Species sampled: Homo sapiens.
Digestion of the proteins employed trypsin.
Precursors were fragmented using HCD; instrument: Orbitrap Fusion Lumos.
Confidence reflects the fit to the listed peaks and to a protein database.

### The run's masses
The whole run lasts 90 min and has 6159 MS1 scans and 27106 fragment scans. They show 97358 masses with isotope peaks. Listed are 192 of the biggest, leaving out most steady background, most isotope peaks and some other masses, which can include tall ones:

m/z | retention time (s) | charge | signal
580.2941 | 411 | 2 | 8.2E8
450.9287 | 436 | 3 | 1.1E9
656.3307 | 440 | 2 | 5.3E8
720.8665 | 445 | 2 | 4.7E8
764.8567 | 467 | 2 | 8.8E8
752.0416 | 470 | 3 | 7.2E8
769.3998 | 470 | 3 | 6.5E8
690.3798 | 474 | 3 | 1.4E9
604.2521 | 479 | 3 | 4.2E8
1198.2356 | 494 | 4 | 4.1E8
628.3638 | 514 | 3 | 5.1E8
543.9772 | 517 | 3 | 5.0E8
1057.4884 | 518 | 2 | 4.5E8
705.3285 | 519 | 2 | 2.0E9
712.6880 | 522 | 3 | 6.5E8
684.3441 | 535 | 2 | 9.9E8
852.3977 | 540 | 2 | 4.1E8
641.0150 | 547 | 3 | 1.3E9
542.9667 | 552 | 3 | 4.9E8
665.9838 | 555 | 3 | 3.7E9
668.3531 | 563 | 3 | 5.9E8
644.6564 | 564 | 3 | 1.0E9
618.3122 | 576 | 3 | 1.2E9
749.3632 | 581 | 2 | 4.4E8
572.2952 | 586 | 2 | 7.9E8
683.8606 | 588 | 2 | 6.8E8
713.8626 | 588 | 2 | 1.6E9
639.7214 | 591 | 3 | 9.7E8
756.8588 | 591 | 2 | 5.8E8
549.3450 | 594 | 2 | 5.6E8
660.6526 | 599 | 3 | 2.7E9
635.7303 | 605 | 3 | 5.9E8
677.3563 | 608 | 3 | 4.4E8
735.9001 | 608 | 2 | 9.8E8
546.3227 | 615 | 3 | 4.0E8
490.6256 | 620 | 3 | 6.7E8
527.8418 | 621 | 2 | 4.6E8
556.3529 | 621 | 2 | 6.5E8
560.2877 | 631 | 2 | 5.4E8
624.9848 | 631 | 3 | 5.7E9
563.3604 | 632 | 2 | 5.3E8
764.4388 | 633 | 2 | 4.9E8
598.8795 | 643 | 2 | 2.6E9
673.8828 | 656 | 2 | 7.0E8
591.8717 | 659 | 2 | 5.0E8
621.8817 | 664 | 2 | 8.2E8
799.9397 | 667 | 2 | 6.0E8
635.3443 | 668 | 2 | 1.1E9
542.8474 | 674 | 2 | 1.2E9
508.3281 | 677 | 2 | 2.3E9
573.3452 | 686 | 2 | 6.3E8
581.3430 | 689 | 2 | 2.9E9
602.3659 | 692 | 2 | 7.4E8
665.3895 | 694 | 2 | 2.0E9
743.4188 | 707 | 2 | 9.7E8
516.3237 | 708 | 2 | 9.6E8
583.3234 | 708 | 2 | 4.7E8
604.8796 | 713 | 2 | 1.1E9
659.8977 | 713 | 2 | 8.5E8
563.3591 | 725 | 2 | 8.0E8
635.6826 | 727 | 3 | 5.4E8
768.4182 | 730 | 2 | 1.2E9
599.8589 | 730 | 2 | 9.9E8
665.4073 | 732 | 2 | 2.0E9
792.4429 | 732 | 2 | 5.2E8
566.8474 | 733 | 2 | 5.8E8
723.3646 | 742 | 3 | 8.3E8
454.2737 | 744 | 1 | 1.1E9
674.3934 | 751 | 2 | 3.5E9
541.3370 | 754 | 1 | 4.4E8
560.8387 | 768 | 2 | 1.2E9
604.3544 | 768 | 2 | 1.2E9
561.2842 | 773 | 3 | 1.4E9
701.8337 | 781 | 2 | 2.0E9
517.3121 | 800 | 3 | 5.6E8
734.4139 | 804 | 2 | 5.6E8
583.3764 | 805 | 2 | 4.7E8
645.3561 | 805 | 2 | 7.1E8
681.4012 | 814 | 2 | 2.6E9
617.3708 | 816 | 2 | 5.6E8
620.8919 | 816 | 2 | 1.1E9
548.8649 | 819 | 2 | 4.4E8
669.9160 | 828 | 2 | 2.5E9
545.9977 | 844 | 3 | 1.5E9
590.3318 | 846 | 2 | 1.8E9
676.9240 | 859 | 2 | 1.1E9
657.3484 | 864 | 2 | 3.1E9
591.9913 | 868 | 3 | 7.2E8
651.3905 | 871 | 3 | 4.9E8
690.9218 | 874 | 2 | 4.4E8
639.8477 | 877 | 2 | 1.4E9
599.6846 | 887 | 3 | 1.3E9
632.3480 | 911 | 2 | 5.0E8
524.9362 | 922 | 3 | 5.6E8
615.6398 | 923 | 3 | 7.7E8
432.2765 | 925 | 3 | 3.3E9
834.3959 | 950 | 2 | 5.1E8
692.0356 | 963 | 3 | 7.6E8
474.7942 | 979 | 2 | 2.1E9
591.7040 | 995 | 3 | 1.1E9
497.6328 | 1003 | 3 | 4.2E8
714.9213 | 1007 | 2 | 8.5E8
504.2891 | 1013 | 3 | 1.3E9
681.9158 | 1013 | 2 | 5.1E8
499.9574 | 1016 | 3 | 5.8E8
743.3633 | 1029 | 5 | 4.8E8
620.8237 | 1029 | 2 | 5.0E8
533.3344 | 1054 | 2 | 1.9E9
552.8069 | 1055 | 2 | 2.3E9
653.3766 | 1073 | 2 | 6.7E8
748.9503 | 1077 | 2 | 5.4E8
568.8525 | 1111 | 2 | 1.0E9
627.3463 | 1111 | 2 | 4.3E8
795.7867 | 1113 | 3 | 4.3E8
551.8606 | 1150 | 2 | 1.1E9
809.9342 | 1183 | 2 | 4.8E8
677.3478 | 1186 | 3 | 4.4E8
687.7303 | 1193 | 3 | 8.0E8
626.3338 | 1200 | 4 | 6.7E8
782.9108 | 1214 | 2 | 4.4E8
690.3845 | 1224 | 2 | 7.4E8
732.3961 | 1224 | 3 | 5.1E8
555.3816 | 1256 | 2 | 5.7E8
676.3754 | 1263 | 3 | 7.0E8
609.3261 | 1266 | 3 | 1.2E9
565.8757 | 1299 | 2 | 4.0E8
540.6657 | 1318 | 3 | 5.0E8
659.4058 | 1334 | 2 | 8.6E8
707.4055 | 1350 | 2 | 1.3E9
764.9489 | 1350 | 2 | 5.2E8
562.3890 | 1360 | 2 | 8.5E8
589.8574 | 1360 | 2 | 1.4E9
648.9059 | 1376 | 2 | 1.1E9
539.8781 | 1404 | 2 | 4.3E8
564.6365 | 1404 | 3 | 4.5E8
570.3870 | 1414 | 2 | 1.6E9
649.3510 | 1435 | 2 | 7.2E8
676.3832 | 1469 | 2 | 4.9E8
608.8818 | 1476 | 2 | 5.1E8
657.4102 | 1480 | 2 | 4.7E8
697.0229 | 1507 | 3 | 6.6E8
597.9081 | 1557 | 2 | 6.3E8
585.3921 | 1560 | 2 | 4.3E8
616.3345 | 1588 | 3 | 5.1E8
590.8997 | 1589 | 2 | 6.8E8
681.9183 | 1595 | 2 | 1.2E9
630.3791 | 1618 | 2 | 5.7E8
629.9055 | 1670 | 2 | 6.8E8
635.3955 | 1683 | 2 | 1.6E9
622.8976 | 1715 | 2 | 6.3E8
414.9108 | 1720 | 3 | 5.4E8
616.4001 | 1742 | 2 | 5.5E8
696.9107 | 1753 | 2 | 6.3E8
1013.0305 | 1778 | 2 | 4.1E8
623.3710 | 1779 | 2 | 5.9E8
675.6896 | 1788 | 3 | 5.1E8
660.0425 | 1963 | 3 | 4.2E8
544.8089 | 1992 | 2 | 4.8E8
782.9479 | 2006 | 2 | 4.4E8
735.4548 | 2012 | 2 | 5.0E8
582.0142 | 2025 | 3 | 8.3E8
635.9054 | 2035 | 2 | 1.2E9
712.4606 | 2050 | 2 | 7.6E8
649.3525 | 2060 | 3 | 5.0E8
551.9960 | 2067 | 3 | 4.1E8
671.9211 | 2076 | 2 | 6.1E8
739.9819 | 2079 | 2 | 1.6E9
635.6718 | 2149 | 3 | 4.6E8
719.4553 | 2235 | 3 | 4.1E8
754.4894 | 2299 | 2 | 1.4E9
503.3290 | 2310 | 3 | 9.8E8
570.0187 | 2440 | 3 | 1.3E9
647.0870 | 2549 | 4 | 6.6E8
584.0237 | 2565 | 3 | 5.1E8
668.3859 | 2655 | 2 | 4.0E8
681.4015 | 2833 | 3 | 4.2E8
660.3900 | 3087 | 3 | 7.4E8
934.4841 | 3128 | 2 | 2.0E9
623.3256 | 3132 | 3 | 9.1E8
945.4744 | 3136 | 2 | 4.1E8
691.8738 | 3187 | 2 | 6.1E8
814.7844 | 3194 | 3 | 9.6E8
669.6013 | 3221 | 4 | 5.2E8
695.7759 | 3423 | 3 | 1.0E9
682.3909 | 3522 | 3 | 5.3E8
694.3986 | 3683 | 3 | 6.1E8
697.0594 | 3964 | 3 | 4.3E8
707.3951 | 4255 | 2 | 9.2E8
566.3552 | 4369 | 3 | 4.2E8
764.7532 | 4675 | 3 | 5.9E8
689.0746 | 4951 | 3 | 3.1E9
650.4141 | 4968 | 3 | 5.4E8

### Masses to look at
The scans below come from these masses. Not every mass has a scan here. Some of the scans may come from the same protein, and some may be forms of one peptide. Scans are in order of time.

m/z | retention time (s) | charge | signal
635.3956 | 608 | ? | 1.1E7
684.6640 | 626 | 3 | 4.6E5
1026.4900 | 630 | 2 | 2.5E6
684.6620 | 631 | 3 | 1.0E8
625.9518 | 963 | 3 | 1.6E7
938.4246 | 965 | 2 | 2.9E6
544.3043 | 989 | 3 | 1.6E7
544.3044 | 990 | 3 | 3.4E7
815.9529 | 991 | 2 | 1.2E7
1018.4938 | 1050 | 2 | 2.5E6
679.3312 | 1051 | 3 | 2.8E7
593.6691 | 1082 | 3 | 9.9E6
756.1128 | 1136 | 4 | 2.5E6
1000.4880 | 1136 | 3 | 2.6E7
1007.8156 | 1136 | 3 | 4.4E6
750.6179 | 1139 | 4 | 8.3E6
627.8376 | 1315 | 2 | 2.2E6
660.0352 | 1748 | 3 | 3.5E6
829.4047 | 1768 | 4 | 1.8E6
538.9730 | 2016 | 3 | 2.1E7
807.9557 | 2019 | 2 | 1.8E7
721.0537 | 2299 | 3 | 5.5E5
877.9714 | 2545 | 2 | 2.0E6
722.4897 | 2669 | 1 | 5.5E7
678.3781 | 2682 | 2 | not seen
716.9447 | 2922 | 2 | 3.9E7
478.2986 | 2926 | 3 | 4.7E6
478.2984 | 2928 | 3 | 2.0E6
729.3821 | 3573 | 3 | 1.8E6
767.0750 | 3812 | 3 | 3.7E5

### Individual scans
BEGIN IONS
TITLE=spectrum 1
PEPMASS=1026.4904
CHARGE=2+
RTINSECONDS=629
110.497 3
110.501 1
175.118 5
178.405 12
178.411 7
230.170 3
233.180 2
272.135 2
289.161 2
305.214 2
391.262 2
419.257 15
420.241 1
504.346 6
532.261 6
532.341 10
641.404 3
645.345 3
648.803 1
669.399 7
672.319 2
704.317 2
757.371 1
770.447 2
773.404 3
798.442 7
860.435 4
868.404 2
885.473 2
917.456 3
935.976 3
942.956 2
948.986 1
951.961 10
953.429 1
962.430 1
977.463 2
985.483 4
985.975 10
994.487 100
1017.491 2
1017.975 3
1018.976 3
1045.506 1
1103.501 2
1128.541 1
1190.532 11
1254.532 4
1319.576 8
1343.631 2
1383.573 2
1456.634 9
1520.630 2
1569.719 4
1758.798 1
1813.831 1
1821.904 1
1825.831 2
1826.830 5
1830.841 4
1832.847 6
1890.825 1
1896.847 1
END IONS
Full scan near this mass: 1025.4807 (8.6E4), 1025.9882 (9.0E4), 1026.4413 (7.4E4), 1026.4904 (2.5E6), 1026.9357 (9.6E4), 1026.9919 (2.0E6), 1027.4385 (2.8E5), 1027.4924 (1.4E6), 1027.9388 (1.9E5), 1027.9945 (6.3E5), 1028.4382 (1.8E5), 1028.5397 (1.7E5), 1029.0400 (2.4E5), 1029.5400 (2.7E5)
Peptide matches:
1. [TMTpro]-NIHESC[Carbamidomethyl]M[Oxidation]SQIGWNR (99%)
Fragment annotation: 175.118 [y1] | 272.135 [y2-NH3] | 289.161 [y2] | 305.214 [intact tag] | 391.262 [a1] | 419.257 [b1] | 504.346 [a2] | 532.261 [y4] | 532.341 [b2] | 641.404 [a3] | 645.345 [y5] | 669.399 [b3] | 704.317 [b9++] | 770.447 [a4] | 773.404 [y6] | 798.442 [b4] | 860.435 [y7] | 885.473 [b5] | 994.487 [precursor-CH4SO++] | 1017.491 [precursor-H2O++] | 1017.975 [precursor-NH3++] | 1045.506 [b6] | 1103.501 [y9-CH4SO] | 1128.541 [b7-CH4SO] | 1190.532 [y10-CH4SO] | 1254.532 [y10] | 1319.576 [y11-CH4SO] | 1343.631 [b9-CH4SO] | 1383.573 [y11] | 1456.634 [y12-CH4SO] | 1520.630 [y12] | 1569.719 [y13-CH4SO]

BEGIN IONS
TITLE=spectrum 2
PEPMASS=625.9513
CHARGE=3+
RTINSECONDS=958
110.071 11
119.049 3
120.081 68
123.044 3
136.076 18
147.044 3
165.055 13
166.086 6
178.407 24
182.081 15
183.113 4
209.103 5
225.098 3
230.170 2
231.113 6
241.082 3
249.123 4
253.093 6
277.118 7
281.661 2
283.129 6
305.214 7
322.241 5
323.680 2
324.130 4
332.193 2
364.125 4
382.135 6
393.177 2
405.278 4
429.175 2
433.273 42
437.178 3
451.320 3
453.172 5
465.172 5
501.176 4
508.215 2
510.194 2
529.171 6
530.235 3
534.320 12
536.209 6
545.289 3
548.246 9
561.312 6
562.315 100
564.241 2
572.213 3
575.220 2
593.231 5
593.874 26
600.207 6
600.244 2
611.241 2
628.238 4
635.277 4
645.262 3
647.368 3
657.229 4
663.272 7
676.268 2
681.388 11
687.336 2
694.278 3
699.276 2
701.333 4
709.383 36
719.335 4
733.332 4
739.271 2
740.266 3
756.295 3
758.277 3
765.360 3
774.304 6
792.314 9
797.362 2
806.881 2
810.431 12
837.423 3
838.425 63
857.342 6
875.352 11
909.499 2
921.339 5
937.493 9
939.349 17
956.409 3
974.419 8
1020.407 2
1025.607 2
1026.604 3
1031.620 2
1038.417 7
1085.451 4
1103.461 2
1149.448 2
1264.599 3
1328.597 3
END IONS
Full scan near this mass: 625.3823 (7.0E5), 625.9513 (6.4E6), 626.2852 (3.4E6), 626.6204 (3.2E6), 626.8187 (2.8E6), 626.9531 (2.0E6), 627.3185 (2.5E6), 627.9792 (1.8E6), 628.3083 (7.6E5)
Peptide matches:
1. [TMTpro]-QEFEVM[Oxidation]EDHAGTY (99%)
Fragment annotation: 110.071 [H immonium] | 120.081 [F immonium] | 136.076 [Y immonium] | 182.081 [y1] | 209.103 [internal HA] | 225.098 [internal DH-CO] | 249.123 [internal EF-CO] | 253.093 [internal DH] | 277.118 [internal EF] | 283.129 [y2] | 305.214 [intact tag] | 324.130 [internal DHA] | 364.125 [internal EDH-H2O] | 382.135 [internal EDH] | 393.177 [y4-H2O] | 405.278 [a1] | 433.273 [b1] | 453.172 [internal EDHA] | 529.171 [internal M[Oxidation]EDH] | 530.235 [y5-H2O] | 534.320 [a2] | 545.289 [b2-NH3] | 548.246 [y5] | 562.315 [b2] | 645.262 [y6-H2O] | 663.272 [y6] | 681.388 [a3] | 709.383 [b3] | 733.332 [b9++] | 774.304 [y7-H2O] | 792.314 [y7] | 797.362 [b11++] | 810.431 [a4] | 838.425 [b4] | 875.352 [y8-CH4SO] | 909.499 [a5] | 921.339 [y8-H2O] | 937.493 [b5] | 939.349 [y8] | 974.419 [y9-CH4SO] | 1020.407 [y9-H2O] | 1038.417 [y9] | 1103.461 [y10-CH4SO] | 1149.448 [y10-H2O] | 1264.599 [b8-CH4SO] | 1328.597 [b8]

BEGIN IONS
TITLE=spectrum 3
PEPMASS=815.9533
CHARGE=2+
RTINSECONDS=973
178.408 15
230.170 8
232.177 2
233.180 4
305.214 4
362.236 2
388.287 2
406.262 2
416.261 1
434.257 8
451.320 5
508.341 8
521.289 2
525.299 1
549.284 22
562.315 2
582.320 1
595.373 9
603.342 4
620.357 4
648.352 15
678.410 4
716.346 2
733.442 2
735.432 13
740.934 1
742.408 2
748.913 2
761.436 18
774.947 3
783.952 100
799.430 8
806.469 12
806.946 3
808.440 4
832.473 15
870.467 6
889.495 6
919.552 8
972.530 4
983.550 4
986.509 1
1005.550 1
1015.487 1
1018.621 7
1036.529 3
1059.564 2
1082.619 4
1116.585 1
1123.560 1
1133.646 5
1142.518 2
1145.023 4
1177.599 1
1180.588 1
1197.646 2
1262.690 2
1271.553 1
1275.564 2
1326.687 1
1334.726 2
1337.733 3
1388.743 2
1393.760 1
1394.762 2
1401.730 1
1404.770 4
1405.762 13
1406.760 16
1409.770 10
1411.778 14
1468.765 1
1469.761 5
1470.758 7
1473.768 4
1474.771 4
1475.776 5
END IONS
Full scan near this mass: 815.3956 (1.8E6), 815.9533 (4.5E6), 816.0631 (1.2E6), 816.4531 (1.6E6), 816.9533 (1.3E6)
Peptide matches:
1. [TMTpro]-EDVLAGM[Oxidation]SGK[TMTpro] (99%)
Fragment annotation: 305.214 [intact tag] | 406.262 [a1] | 434.257 [b1] | 451.320 [y1] | 508.341 [y2] | 521.289 [a2] | 549.284 [b2] | 595.373 [y3] | 620.357 [a3] | 648.352 [b3] | 678.410 [y4-CH4SO] | 733.442 [a4] | 735.432 [y5-CH4SO] | 742.408 [y4] | 761.436 [b4] | 783.952 [precursor-CH4SO++] | 799.430 [y5] | 806.469 [y6-CH4SO] | 806.946 [precursor-H2O++] | 832.473 [b5] | 870.467 [y6] | 889.495 [b6] | 919.552 [y7-CH4SO] | 972.530 [b7-CH4SO] | 983.550 [y7] | 1018.621 [y8-CH4SO] | 1036.529 [b7] | 1059.564 [b8-CH4SO] | 1082.619 [y8] | 1116.585 [b9-CH4SO] | 1123.560 [b8] | 1133.646 [y9-CH4SO] | 1180.588 [b9] | 1197.646 [y9]

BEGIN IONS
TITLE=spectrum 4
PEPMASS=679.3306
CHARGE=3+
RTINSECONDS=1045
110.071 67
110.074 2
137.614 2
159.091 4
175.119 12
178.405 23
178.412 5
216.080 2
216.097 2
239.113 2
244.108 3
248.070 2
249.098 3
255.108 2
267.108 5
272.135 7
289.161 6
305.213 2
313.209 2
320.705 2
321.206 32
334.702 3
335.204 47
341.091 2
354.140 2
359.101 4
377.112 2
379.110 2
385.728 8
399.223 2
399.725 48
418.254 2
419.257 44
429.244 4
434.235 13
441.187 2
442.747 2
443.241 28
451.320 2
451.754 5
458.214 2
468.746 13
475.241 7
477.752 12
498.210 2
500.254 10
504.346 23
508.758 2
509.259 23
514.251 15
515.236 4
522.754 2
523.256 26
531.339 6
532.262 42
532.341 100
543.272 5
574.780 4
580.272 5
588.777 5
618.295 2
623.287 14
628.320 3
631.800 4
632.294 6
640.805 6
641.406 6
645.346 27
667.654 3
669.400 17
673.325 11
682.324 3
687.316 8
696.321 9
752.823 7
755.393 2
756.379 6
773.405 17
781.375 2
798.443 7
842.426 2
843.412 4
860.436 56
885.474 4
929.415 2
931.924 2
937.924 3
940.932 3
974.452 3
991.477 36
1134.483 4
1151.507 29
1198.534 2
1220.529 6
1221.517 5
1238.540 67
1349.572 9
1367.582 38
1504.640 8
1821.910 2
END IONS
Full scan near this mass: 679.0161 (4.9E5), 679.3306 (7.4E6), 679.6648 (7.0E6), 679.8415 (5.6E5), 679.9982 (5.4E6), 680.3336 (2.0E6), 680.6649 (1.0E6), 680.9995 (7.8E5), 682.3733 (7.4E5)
Relative to scan 1, the neutral mass is about 16.00 Da lighter. The peaks in common include that scan's b4, b5, y1, y2, y4, y5, y6 and y7. Shifted by that mass, divided by the ion's charge: scan 1's b9++ to 696.321, y10 to 1238.540, y11 to 1367.582, y12 to 1504.640.
Peptide matches:
1. [TMTpro]-NIHESC[Carbamidomethyl]MSQIGWNR (99%)
Fragment annotation: 110.071 [H immonium] | 159.091 [W immonium] | 175.119 [y1] | 216.097 [internal SQ] | 239.113 [internal HE-CO] | 244.108 [internal GW] | 248.070 [internal SC[Carbamidomethyl]] | 249.098 [internal HE-H2O] | 267.108 [internal HE] | 272.135 [y2-NH3] | 289.161 [y2] | 305.213 [intact tag] | 335.204 [b3++] | 354.140 [internal HES] | 359.101 [internal ESC[Carbamidomethyl]-H2O] | 377.112 [internal ESC[Carbamidomethyl]] | 379.110 [internal SC[Carbamidomethyl]M] | 399.725 [b4++] | 419.257 [b1] | 434.235 [b5-H2O++] | 443.241 [b5++] | 458.214 [y3-NH3] | 475.241 [y3] | 504.346 [a2] | 514.251 [b6-H2O++] | 515.236 [y4-NH3] | 523.256 [b6++] | 532.262 [y4] | 532.341 [b2] | 588.777 [b7++] | 623.287 [b8-H2O++] | 628.320 [y5-NH3] | 632.294 [b8++] | 641.406 [a3] | 645.346 [y5] | 669.400 [b3] | 673.325 [precursor-H2O+++] | 687.316 [b9-H2O++] | 696.321 [b9++] | 752.823 [y12++] | 756.379 [y6-NH3] | 773.405 [y6] | 781.375 [b11++] | 798.443 [b4] | 842.426 [y7-H2O] | 843.412 [y7-NH3] | 860.436 [y7] | 885.474 [b5] | 974.452 [y8-NH3] | 991.477 [y8] | 1134.483 [y9-NH3] | 1151.507 [y9] | 1220.529 [y10-H2O] | 1221.517 [y10-NH3] | 1238.540 [y10] | 1349.572 [y11-H2O] | 1367.582 [y11] | 1504.640 [y12]

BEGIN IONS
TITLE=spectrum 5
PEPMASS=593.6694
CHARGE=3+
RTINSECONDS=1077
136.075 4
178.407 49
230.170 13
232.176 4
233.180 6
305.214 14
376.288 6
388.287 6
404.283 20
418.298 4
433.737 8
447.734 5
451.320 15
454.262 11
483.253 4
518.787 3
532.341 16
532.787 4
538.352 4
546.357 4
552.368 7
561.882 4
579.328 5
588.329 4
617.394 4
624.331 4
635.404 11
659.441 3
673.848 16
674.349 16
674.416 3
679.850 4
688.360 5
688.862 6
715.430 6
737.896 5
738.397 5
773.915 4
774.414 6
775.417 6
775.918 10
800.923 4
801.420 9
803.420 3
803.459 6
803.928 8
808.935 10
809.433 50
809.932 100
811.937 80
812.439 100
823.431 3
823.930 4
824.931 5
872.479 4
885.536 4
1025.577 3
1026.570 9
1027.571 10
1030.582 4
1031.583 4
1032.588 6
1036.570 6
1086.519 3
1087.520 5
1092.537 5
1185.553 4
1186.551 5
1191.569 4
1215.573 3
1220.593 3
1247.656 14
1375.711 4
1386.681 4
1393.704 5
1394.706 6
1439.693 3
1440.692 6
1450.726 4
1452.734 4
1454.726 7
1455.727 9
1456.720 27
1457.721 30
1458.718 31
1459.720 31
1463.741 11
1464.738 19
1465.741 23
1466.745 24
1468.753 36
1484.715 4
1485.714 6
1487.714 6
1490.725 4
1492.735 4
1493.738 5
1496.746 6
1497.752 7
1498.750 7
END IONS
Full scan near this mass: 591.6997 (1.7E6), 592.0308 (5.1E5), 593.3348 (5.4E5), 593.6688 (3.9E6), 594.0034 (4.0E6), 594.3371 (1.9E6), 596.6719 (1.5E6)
Peptide matches:
1. [TMTpro]-VQPNEAVYTK[TMTpro], carrying a sodium ion in place of a proton (+21.982 Da) at an undetermined site (40%)
Fragment annotation: 136.075 [Y immonium] | 305.214 [intact tag] | 376.288 [a1] | 404.283 [b1] | 451.320 [y1] | 518.787 [y6++] | 532.341 [b2] | 552.368 [y2] | 624.331 [y8++] | 679.850 [y9-NH3++] | 688.360 [y9++] | 688.862 [y9++ isotope] | 715.430 [y3] | 885.536 [y5] | 1247.656 [y8] | 1375.711 [y9]

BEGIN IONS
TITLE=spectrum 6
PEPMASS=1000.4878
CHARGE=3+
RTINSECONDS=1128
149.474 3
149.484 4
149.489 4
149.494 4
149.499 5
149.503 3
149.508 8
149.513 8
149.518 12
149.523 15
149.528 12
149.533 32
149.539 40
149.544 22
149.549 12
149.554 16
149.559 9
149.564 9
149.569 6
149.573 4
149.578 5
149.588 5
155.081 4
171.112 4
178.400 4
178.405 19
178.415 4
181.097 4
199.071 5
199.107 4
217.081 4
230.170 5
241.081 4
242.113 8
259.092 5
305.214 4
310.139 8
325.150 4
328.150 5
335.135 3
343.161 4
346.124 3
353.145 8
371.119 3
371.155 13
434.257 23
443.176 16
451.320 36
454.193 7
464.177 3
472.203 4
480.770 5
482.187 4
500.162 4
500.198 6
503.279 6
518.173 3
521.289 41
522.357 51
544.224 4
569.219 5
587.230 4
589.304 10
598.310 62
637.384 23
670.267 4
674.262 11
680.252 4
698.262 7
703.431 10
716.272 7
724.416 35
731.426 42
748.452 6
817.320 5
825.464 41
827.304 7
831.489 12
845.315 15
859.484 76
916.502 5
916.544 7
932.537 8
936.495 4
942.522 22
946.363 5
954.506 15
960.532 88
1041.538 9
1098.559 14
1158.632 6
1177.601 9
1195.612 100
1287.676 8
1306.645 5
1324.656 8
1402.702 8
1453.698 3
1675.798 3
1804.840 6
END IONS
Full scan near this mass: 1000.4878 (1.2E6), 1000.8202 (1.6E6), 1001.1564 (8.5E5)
Peptide matches:
1. [TMTpro]-ESPLQTPTEDGSEEPGSETSDAK[TMTpro] (99%)
Fragment annotation: 155.081 [internal PG] | 171.112 [internal TP-CO] | 181.097 [internal TP-H2O] | 199.071 [internal SE-H2O] | 199.107 [internal TP] | 217.081 [internal SE] | 241.081 [internal EE-H2O] | 242.113 [internal PGS] | 259.092 [internal EE] | 305.214 [intact tag] | 310.139 [internal PTE-H2O] | 328.150 [internal PTE] | 346.124 [internal TED] | 371.155 [internal EPGS] | 434.257 [b1] | 443.176 [internal PTED] | 451.320 [y1] | 472.203 [internal PGSET] | 500.198 [internal PTEDG] | 503.279 [b2-H2O] | 521.289 [b2] | 522.357 [y2] | 587.230 [internal PTEDGS] | 589.304 [y9-H2O++] | 598.310 [y9++] | 637.384 [y3] | 703.431 [a4] | 724.416 [y4] | 731.426 [b4] | 825.464 [y5] | 831.489 [a5] | 859.484 [b5] | 932.537 [a6] | 936.495 [y6-H2O] | 942.522 [b6-H2O] | 954.506 [y6] | 960.532 [b6] | 1041.538 [y7] | 1098.559 [y8] | 1158.632 [b8] | 1177.601 [y9-H2O] | 1195.612 [y9] | 1287.676 [b9] | 1306.645 [y10-H2O] | 1324.656 [y10] | 1402.702 [b10] | 1453.698 [y11] | 1675.798 [b13] | 1804.840 [b14]

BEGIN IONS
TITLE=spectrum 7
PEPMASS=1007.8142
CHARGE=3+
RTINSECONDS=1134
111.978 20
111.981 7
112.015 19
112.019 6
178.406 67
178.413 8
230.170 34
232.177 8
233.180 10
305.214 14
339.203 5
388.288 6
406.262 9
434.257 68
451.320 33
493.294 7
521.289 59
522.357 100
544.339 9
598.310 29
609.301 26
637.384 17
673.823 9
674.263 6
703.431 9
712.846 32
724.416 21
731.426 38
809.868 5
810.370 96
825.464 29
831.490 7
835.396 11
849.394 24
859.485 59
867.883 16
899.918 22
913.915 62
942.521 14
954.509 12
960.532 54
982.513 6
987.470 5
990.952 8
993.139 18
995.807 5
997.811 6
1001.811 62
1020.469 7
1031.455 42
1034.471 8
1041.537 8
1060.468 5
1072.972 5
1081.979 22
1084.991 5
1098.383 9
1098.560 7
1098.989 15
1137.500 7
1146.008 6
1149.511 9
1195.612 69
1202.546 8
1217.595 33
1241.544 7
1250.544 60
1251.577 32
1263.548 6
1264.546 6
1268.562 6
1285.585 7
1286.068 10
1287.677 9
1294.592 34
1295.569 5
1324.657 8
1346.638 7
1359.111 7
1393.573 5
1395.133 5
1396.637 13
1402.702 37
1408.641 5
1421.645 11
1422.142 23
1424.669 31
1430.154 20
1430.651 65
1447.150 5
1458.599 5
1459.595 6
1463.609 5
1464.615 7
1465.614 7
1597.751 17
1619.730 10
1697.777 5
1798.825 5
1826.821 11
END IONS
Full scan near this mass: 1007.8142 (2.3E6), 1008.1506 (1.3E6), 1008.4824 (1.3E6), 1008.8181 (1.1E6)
Relative to scan 6, this peptide measures about 21.98 Da heavier. Shared peaks include that scan's y4, y5, y6, y7, y8, y9, y9++ and y10. Moved by the same mass: scan 6's b13 to 1697.777, b14 to 1826.821.
Peptide matches:
1. [TMTpro]-ESPLQTPTEDGSEEPGSETSDAK[TMTpro], carrying a sodium ion in place of a proton (+21.982 Da) at an undetermined site (90%)
Fragment annotation: 305.214 [intact tag] | 339.203 [internal PLQ] | 406.262 [a1] | 434.257 [b1] | 451.320 [y1] | 493.294 [a2] | 521.289 [b2] | 522.357 [y2] | 598.310 [y9++] | 637.384 [y3] | 703.431 [a4] | 724.416 [y4] | 731.426 [b4] | 810.370 [y13++] | 825.464 [y5] | 831.490 [a5] | 859.485 [b5] | 867.883 [y14++] | 942.521 [b6-H2O] | 954.509 [y6] | 960.532 [b6] | 1001.811 [precursor-H2O+++] | 1031.455 [y17++] | 1041.537 [y7] | 1072.972 [y18-H2O++] | 1081.979 [y18++] | 1098.560 [y8] | 1137.500 [y19-NH3++] | 1146.008 [y19++] | 1195.612 [y9] | 1202.546 [y20++] | 1285.585 [y22-H2O++] | 1286.068 [y22-NH3++] | 1287.677 [b9] | 1294.592 [y22++] | 1324.657 [y10] | 1402.702 [b10] | 1619.730 [y13] | 1697.777 [b13] | 1798.825 [a14] | 1826.821 [b14]

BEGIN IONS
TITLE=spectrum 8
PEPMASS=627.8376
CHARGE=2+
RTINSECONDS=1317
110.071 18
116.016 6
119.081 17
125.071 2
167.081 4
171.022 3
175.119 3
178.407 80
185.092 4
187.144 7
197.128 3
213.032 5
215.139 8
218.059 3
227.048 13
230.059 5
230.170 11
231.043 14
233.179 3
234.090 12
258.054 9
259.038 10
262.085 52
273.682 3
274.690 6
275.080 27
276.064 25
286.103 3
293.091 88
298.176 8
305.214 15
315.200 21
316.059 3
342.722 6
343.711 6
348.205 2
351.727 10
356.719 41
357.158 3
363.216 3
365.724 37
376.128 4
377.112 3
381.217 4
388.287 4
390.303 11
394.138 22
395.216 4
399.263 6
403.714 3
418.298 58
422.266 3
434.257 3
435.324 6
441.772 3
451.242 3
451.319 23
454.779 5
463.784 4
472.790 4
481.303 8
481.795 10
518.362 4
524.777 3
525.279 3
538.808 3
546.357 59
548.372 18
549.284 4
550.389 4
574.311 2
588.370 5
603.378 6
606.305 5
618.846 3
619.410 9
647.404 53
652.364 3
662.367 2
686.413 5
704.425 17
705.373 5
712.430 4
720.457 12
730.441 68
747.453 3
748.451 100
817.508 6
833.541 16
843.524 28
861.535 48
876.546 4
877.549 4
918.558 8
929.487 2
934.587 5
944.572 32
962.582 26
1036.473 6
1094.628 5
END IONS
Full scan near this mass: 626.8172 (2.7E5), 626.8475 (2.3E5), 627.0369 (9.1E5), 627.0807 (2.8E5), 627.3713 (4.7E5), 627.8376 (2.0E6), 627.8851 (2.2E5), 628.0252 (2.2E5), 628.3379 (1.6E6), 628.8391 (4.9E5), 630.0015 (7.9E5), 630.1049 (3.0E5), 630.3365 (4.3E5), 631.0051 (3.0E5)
Peptide matches:
1. [TMTpro]-LQTTLTC[Carbamidomethyl]N (99%)
Fragment annotation: 187.144 [internal TL-CO] | 197.128 [internal TL-H2O] | 215.139 [internal TL] | 234.090 [internal TC[Carbamidomethyl]-CO] | 262.085 [internal TC[Carbamidomethyl]] | 275.080 [y2-H2O] | 276.064 [y2-NH3] | 293.091 [y2] | 305.214 [intact tag] | 376.128 [y3-H2O] | 377.112 [y3-NH3] | 390.303 [a1] | 394.138 [y3] | 418.298 [b1] | 518.362 [a2] | 546.357 [b2] | 619.410 [a3] | 647.404 [b3] | 720.457 [a4] | 730.441 [b4-H2O] | 748.451 [b4] | 833.541 [a5] | 843.524 [b5-H2O] | 861.535 [b5] | 934.587 [a6] | 944.572 [b6-H2O] | 962.582 [b6]

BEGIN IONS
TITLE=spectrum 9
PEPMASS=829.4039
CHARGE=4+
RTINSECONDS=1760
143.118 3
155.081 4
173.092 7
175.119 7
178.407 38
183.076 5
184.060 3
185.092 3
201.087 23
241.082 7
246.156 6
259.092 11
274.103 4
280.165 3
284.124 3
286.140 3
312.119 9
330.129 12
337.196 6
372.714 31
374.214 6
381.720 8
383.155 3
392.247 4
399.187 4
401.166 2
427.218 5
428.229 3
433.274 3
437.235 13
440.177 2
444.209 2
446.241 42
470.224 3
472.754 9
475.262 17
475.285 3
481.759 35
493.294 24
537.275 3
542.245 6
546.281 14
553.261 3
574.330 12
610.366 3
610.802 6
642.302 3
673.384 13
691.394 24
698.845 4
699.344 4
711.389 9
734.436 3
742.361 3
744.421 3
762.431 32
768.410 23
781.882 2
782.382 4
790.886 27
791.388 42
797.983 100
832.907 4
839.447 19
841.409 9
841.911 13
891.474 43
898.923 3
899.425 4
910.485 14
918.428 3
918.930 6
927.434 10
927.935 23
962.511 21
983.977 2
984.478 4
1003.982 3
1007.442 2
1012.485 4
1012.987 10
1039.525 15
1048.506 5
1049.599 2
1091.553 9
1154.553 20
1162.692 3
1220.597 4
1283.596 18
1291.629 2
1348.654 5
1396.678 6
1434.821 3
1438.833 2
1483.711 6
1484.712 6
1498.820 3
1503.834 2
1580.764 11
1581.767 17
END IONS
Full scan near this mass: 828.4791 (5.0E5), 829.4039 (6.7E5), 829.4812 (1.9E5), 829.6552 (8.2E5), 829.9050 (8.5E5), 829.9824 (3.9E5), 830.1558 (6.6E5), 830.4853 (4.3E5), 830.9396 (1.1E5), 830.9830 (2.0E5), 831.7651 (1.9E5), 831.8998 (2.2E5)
Peptide matches:
1. [TMTpro]-STPTAEAEEAGIGDTPSLEDEAAGHVTQAR (99%)
Fragment annotation: 155.081 [internal TA-H2O] | 173.092 [internal TA] | 175.119 [y1] | 183.076 [internal AE-H2O] | 185.092 [internal PS] | 201.087 [internal AE] | 241.082 [internal EE-H2O] | 246.156 [y2] | 259.092 [internal EE] | 274.103 [internal GDT] | 286.140 [internal IGD] | 312.119 [internal EAE-H2O] | 330.129 [internal EAE] | 374.214 [y3] | 392.247 [b1] | 399.187 [internal PTAE] | 401.166 [internal AEAE] | 427.218 [internal PSLE] | 470.224 [internal PTAEA] | 475.262 [y4] | 475.285 [b2-H2O] | 493.294 [b2] | 542.245 [internal PSLED] | 574.330 [y5] | 642.302 [y12++] | 673.384 [b4-H2O] | 691.394 [b4] | 698.845 [y13++] | 699.344 [y13++ isotope] | 711.389 [y6] | 734.436 [a5] | 742.361 [y14++] | 744.421 [b5-H2O] | 762.431 [b5] | 768.410 [y7] | 781.882 [y15-H2O++] | 782.382 [y15-H2O++ isotope] | 790.886 [y15++] | 791.388 [y15++ isotope] | 839.447 [y8] | 841.409 [y16++] | 841.911 [y16++ isotope] | 891.474 [b6] | 898.923 [y17++] | 899.425 [y17++ isotope] | 910.485 [y9] | 918.428 [y18-H2O++] | 927.434 [y18++] | 962.511 [b7] | 983.977 [y19++] | 984.478 [y19++ isotope] | 1003.982 [y20-NH3++] | 1012.485 [y20++] | 1012.987 [y20++ isotope] | 1039.525 [y10] | 1091.553 [b8] | 1154.553 [y11] | 1220.597 [b9] | 1283.596 [y12] | 1291.629 [b10] | 1348.654 [b11] | 1396.678 [y13] | 1483.711 [y14] | 1484.712 [y14 isotope] | 1580.764 [y15] | 1581.767 [y15 isotope]

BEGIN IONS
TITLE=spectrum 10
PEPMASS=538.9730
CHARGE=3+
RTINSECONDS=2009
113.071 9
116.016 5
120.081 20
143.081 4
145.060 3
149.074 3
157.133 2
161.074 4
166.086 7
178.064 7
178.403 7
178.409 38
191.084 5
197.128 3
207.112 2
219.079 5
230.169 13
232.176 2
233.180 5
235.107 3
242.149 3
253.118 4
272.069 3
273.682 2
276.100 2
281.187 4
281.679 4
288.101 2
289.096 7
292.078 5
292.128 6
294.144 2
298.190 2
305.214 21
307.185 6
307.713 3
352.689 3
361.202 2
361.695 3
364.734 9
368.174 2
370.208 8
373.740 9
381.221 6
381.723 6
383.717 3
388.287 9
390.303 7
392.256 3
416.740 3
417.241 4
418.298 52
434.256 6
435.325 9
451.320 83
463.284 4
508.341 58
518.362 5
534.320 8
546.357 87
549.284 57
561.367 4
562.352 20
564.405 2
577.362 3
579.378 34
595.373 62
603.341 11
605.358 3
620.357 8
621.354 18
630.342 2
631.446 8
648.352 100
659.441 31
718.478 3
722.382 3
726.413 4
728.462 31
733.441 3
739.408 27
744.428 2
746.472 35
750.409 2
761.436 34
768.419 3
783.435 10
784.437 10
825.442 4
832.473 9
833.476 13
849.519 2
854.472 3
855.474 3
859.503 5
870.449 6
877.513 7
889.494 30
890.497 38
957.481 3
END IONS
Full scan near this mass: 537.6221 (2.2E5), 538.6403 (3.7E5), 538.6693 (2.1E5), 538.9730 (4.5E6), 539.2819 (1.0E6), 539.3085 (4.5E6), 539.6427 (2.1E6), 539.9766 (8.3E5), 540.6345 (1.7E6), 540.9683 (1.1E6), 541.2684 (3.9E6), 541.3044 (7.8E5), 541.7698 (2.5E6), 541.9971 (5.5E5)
Against scan 3, this peptide measures about 15.99 Da lighter. Shared peaks include that scan's b2, b3, b4, b5, b6, y1, y2 and y3. Shifted by that mass: scan 3's y4 to 726.413, y5 to 783.435, y6 to 854.472.
Peptide matches:
1. [TMTpro]-EDVLAGMSGK[TMTpro] (99%)
Fragment annotation: 242.149 [internal LAG] | 276.100 [internal GMS] | 298.190 [y3++] | 305.214 [intact tag] | 434.256 [b1] | 451.320 [y1] | 508.341 [y2] | 549.284 [b2] | 577.362 [y3-H2O] | 595.373 [y3] | 620.357 [a3] | 630.342 [b3-H2O] | 648.352 [b3] | 726.413 [y4] | 733.441 [a4] | 761.436 [b4] | 783.435 [y5] | 784.437 [y5 isotope] | 832.473 [b5] | 854.472 [y6] | 855.474 [y6 isotope] | 889.494 [b6]

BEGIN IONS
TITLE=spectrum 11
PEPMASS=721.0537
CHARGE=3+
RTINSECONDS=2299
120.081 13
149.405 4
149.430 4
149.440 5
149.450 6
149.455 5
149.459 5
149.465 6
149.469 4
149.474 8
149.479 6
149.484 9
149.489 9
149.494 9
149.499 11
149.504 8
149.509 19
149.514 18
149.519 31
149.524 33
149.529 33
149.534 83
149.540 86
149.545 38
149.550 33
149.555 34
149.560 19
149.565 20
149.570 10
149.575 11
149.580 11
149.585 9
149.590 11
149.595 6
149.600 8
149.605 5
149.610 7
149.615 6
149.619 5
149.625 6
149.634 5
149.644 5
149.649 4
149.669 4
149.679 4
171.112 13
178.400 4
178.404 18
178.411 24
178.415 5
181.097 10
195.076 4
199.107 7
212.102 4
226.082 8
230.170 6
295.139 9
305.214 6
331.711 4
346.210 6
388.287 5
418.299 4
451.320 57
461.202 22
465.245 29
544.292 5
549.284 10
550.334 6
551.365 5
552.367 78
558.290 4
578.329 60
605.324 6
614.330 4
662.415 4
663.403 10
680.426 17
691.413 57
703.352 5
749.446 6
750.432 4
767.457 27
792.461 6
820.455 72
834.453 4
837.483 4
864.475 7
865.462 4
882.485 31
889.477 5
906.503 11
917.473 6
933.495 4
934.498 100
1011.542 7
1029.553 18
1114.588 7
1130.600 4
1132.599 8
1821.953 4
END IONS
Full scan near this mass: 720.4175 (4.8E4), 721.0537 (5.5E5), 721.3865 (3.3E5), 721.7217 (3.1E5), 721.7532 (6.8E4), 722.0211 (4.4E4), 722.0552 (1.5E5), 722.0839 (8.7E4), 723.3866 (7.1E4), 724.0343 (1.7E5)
Peptide matches:
1. [TMTpro]-C[Carbamidomethyl]LIENPTFDSQTK[TMTpro] (99%)
Fragment annotation: 120.081 [F immonium] | 171.112 [internal PT-CO] | 181.097 [internal PT-H2O] | 199.107 [internal PT] | 212.102 [internal NP] | 305.214 [intact tag] | 331.711 [y3-H2O++] | 451.320 [y1] | 461.202 [internal PTFD] | 465.245 [b1] | 550.334 [a2] | 552.367 [y2] | 578.329 [b2] | 605.324 [y8-H2O++] | 614.330 [y8++] | 662.415 [y3-H2O] | 663.403 [y3-NH3] | 680.426 [y3] | 691.413 [b3] | 749.446 [y4-H2O] | 750.432 [y4-NH3] | 767.457 [y4] | 792.461 [a4] | 820.455 [b4] | 864.475 [y5-H2O] | 865.462 [y5-NH3] | 882.485 [y5] | 906.503 [a5] | 917.473 [b5-NH3] | 934.498 [b5] | 1011.542 [y6-H2O] | 1029.553 [y6] | 1114.588 [b7-H2O] | 1130.600 [y7] | 1132.599 [b7]

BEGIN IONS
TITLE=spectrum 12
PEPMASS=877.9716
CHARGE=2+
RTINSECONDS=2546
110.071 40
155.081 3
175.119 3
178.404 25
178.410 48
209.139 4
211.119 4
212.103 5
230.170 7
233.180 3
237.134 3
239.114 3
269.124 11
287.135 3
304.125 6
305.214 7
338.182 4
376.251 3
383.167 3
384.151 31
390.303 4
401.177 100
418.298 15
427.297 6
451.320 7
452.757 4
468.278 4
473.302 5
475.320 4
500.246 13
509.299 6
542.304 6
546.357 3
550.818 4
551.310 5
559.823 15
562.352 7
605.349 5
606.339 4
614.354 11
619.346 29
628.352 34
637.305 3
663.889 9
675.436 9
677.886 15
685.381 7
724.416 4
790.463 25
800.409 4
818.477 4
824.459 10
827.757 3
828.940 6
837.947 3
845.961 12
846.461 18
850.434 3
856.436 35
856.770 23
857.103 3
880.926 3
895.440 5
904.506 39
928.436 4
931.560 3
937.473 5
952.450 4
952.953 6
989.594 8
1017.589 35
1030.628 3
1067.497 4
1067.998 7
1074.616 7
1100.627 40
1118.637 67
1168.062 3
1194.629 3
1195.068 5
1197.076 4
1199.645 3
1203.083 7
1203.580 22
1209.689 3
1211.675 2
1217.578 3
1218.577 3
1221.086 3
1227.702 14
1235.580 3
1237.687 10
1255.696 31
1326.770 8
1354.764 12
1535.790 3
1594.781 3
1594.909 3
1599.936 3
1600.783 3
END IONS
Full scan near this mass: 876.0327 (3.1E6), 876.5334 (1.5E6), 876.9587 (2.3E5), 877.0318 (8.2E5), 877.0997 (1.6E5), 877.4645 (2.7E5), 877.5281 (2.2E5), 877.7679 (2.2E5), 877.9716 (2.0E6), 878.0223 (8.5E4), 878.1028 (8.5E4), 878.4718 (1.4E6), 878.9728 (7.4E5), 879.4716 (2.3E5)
Peptide matches:
1. [TMTpro]-IGSLDNITHVPGGGN (99%)
Fragment annotation: 110.071 [H immonium] | 155.081 [internal PG] | 209.139 [internal HV-CO] | 211.119 [internal TH-CO] | 212.103 [internal PGG] | 237.134 [internal HV] | 239.114 [internal TH] | 269.124 [internal PGGG] | 304.125 [y4] | 305.214 [intact tag] | 338.182 [internal THV] | 384.151 [y5-NH3] | 390.303 [a1] | 401.177 [y5] | 418.298 [b1] | 475.320 [b2] | 500.246 [y6] | 562.352 [b3] | 619.346 [b9-H2O++] | 628.352 [b9++] | 637.305 [y7] | 675.436 [b4] | 677.886 [b10++] | 790.463 [b5] | 904.506 [b6] | 989.594 [a7] | 1017.589 [b7] | 1100.627 [b8-H2O] | 1118.637 [b8] | 1227.702 [a9] | 1237.687 [b9-H2O] | 1255.696 [b9] | 1326.770 [a10] | 1354.764 [b10]

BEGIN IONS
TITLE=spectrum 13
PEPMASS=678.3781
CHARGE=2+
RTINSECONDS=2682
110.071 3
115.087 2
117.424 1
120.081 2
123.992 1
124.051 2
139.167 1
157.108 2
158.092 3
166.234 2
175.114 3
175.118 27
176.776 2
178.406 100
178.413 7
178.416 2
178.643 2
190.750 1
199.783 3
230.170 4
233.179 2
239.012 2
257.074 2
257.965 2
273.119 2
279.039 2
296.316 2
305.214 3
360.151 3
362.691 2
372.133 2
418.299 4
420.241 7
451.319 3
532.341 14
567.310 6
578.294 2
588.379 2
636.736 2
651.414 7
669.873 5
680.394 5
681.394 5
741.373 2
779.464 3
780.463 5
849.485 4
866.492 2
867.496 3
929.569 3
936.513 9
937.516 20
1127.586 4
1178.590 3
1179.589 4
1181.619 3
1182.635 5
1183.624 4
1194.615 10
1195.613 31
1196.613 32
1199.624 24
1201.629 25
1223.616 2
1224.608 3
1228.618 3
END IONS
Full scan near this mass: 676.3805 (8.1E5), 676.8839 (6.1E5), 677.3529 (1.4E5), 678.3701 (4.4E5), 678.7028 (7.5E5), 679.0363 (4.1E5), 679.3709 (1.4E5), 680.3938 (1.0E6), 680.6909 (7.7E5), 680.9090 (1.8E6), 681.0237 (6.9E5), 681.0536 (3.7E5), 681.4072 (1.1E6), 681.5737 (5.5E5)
Peptide matches:
1. [TMTpro]-DFLVSISDR (99%)
Fragment annotation: 120.081 [F immonium] | 157.108 [y1-H2O] | 158.092 [y1-NH3] | 175.118 [y1] | 273.119 [y2-NH3] | 305.214 [intact tag] | 360.151 [y3-NH3] | 420.241 [b1] | 567.310 [b2] | 680.394 [b3] | 779.464 [b4] | 866.492 [b5] | 936.513 [y8]

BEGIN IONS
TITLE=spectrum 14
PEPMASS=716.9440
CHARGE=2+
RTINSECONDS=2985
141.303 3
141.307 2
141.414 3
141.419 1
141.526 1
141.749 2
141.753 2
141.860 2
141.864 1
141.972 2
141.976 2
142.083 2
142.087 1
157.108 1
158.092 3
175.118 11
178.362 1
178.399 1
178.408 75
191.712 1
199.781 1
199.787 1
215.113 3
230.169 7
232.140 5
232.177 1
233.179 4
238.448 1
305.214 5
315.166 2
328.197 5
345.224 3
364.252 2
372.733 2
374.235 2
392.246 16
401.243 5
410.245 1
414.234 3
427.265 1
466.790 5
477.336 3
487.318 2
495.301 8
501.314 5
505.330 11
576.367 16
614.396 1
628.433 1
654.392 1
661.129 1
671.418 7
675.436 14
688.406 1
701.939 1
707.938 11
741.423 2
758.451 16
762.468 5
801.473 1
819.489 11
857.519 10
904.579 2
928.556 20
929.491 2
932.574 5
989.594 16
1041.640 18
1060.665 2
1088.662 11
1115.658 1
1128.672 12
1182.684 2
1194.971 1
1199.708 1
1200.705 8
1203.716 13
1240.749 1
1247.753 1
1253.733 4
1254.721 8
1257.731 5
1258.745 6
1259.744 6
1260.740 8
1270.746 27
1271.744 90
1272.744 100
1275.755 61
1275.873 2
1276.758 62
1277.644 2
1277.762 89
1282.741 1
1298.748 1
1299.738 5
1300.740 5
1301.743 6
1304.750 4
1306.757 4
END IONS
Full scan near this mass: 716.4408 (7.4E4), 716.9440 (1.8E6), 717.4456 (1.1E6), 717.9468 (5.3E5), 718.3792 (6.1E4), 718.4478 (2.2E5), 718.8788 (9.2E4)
Peptide matches:
1. [TMTpro]-SLAVSGLGVIGR (99%)
Fragment annotation: 157.108 [y1-H2O] | 158.092 [y1-NH3] | 175.118 [y1] | 215.113 [y2-NH3] | 232.140 [y2] | 305.214 [intact tag] | 315.166 [internal AVSG] | 328.197 [y3-NH3] | 345.224 [y3] | 364.252 [a1] | 392.246 [b1] | 427.265 [y4-NH3] | 477.336 [a2] | 487.318 [b2-H2O] | 501.314 [y5] | 505.330 [b2] | 576.367 [b3] | 614.396 [y6] | 654.392 [y7-NH3] | 671.418 [y7] | 675.436 [b4] | 707.938 [precursor-H2O++] | 741.423 [y8-NH3] | 758.451 [y8] | 762.468 [b5] | 801.473 [b6-H2O] | 819.489 [b6] | 857.519 [y9] | 904.579 [a7] | 928.556 [y10] | 932.574 [b7] | 989.594 [b8] | 1041.640 [y11] | 1060.665 [a9] | 1088.662 [b9] | 1240.749 [b11-H2O]

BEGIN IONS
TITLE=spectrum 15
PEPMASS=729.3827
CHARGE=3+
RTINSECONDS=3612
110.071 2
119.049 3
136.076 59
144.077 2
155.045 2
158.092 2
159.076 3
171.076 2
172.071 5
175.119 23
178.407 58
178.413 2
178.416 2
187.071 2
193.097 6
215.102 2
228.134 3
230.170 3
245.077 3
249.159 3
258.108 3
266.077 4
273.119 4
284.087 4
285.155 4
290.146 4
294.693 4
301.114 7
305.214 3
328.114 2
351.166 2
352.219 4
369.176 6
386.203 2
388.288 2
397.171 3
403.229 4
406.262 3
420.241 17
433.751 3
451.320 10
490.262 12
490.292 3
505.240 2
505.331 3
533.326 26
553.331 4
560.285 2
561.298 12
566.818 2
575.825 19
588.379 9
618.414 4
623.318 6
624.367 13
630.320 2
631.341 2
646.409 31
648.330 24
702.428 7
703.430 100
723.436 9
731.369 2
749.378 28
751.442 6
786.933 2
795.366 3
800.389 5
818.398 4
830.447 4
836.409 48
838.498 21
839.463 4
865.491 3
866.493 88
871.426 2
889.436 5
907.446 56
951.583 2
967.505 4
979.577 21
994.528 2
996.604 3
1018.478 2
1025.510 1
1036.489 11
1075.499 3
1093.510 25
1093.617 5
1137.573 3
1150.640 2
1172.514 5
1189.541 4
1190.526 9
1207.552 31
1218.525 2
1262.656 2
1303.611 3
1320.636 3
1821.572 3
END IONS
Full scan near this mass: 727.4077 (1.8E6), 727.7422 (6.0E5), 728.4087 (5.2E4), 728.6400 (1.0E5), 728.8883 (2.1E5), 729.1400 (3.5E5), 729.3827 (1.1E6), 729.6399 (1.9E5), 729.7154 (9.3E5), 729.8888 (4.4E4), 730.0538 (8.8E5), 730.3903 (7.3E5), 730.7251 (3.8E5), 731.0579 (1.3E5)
Peptide matches:
1. [TMTpro]-DLLGYLNGEASTSASIDR (99%)
Fragment annotation: 136.076 [Y immonium] | 144.077 [internal NG-CO] | 158.092 [y1-NH3] | 159.076 [internal AS] | 172.071 [internal NG] | 175.119 [y1] | 187.071 [internal GE] | 228.134 [internal LN] | 258.108 [internal GEA] | 273.119 [y2-NH3] | 285.155 [internal LNG] | 290.146 [y2] | 301.114 [internal NGE] | 305.214 [intact tag] | 386.203 [y3-NH3] | 403.229 [y3] | 420.241 [b1] | 490.262 [y4] | 505.331 [a2] | 533.326 [b2] | 561.298 [y5] | 618.414 [a3] | 630.320 [y6-H2O] | 646.409 [b3] | 648.330 [y6] | 703.430 [b4] | 731.369 [y7-H2O] | 749.378 [y7] | 818.398 [y8-H2O] | 836.409 [y8] | 838.498 [a5] | 866.493 [b5] | 889.436 [y9-H2O] | 907.446 [y9] | 951.583 [a6] | 979.577 [b6] | 1018.478 [y10-H2O] | 1036.489 [y10] | 1075.499 [y11-H2O] | 1093.510 [y11] | 1093.617 [b7] | 1150.640 [b8] | 1189.541 [y12-H2O] | 1190.526 [y12-NH3] | 1207.552 [y12] | 1262.656 [b9-NH3] | 1303.611 [y13-NH3] | 1320.636 [y13]

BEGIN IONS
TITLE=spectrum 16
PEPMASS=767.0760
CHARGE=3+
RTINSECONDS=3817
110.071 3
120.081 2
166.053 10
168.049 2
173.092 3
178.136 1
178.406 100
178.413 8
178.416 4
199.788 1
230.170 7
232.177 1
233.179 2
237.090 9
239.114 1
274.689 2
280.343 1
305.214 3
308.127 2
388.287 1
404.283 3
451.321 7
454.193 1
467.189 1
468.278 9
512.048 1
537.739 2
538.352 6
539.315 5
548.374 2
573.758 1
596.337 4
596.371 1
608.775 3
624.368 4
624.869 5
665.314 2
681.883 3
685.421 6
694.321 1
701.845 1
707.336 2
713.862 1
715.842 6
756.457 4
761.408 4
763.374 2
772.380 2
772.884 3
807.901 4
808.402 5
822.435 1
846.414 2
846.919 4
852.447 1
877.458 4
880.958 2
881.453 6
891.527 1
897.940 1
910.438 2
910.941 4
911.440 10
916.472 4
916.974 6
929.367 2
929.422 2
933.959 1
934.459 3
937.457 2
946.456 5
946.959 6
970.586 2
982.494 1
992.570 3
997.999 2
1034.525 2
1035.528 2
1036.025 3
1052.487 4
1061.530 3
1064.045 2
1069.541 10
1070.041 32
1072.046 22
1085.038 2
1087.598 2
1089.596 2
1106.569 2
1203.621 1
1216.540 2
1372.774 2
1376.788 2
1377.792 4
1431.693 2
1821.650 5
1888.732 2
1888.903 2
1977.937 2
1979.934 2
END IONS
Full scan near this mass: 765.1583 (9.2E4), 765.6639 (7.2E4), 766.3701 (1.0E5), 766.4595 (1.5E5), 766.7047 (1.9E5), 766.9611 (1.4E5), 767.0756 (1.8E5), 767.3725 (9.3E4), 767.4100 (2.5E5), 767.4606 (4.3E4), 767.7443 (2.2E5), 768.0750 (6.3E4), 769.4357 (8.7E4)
Peptide matches: no reliable match

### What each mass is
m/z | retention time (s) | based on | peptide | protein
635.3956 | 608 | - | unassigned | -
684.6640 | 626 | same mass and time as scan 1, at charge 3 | [TMTpro]-NIHESC[Carbamidomethyl]M[Oxidation]SQIGWNR | G6PD
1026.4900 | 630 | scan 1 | [TMTpro]-NIHESC[Carbamidomethyl]M[Oxidation]SQIGWNR | G6PD
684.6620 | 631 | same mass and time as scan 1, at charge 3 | [TMTpro]-NIHESC[Carbamidomethyl]M[Oxidation]SQIGWNR | G6PD
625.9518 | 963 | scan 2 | [TMTpro]-QEFEVM[Oxidation]EDHAGTY | MAPT
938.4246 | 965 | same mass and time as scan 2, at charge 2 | [TMTpro]-QEFEVM[Oxidation]EDHAGTY | MAPT
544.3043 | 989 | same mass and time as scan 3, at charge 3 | [TMTpro]-EDVLAGM[Oxidation]SGK[TMTpro] | TOP2B
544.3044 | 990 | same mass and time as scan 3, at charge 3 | [TMTpro]-EDVLAGM[Oxidation]SGK[TMTpro] | TOP2B
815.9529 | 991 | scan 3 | [TMTpro]-EDVLAGM[Oxidation]SGK[TMTpro] | TOP2B
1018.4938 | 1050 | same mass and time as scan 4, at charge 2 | [TMTpro]-NIHESC[Carbamidomethyl]MSQIGWNR | G6PD
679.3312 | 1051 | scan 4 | [TMTpro]-NIHESC[Carbamidomethyl]MSQIGWNR | G6PD
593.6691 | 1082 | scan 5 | [TMTpro]-VQPNEAVYTK[TMTpro] plus a sodium ion in place of a proton (+21.982 Da), site not determined (only a guess) | G6PD, if the peptide is right
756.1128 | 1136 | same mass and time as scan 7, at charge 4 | [TMTpro]-ESPLQTPTEDGSEEPGSETSDAK[TMTpro] with a sodium ion in place of a proton (+21.982 Da) (unlocalised) | MAPT
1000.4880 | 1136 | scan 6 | [TMTpro]-ESPLQTPTEDGSEEPGSETSDAK[TMTpro] | MAPT
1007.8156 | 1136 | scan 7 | [TMTpro]-ESPLQTPTEDGSEEPGSETSDAK[TMTpro] + a sodium ion in place of a proton (+21.982 Da) (site open) | MAPT
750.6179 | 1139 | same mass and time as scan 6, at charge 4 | [TMTpro]-ESPLQTPTEDGSEEPGSETSDAK[TMTpro] | MAPT
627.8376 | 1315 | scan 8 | [TMTpro]-LQTTLTC[Carbamidomethyl]N | TOP2B
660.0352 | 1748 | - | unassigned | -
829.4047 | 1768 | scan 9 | [TMTpro]-STPTAEAEEAGIGDTPSLEDEAAGHVTQAR | a variant or close relative of MAPT
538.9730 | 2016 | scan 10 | [TMTpro]-EDVLAGMSGK[TMTpro] | TOP2B
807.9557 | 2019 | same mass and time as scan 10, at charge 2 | [TMTpro]-EDVLAGMSGK[TMTpro] | TOP2B
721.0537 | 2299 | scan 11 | [TMTpro]-C[Carbamidomethyl]LIENPTFDSQTK[TMTpro] | TOP2B
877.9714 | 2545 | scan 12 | [TMTpro]-IGSLDNITHVPGGGN | MAPT
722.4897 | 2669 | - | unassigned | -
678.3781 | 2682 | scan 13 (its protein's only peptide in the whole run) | [TMTpro]-DFLVSISDR | SUCO (rests on one peptide)
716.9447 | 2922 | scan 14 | [TMTpro]-SLAVSGLGVIGR | TOP2B
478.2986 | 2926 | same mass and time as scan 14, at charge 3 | [TMTpro]-SLAVSGLGVIGR | TOP2B
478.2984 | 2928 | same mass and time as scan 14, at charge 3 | [TMTpro]-SLAVSGLGVIGR | TOP2B
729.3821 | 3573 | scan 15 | [TMTpro]-DLLGYLNGEASTSASIDR | CDC73
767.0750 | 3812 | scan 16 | unassigned | -

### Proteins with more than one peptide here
- Scans 2, 6, 7, 9 and 12: 4 peptides of Microtubule-associated protein tau (MAPT, P10636) or of its close relatives.
- Scans 3, 8, 10, 11 and 14: 4 peptides of DNA topoisomerase 2-beta (TOP2B, Q02880). These scans cover residues 387-399, 488-499, 1012-1019 and 1205-1214 of its 1626 residues.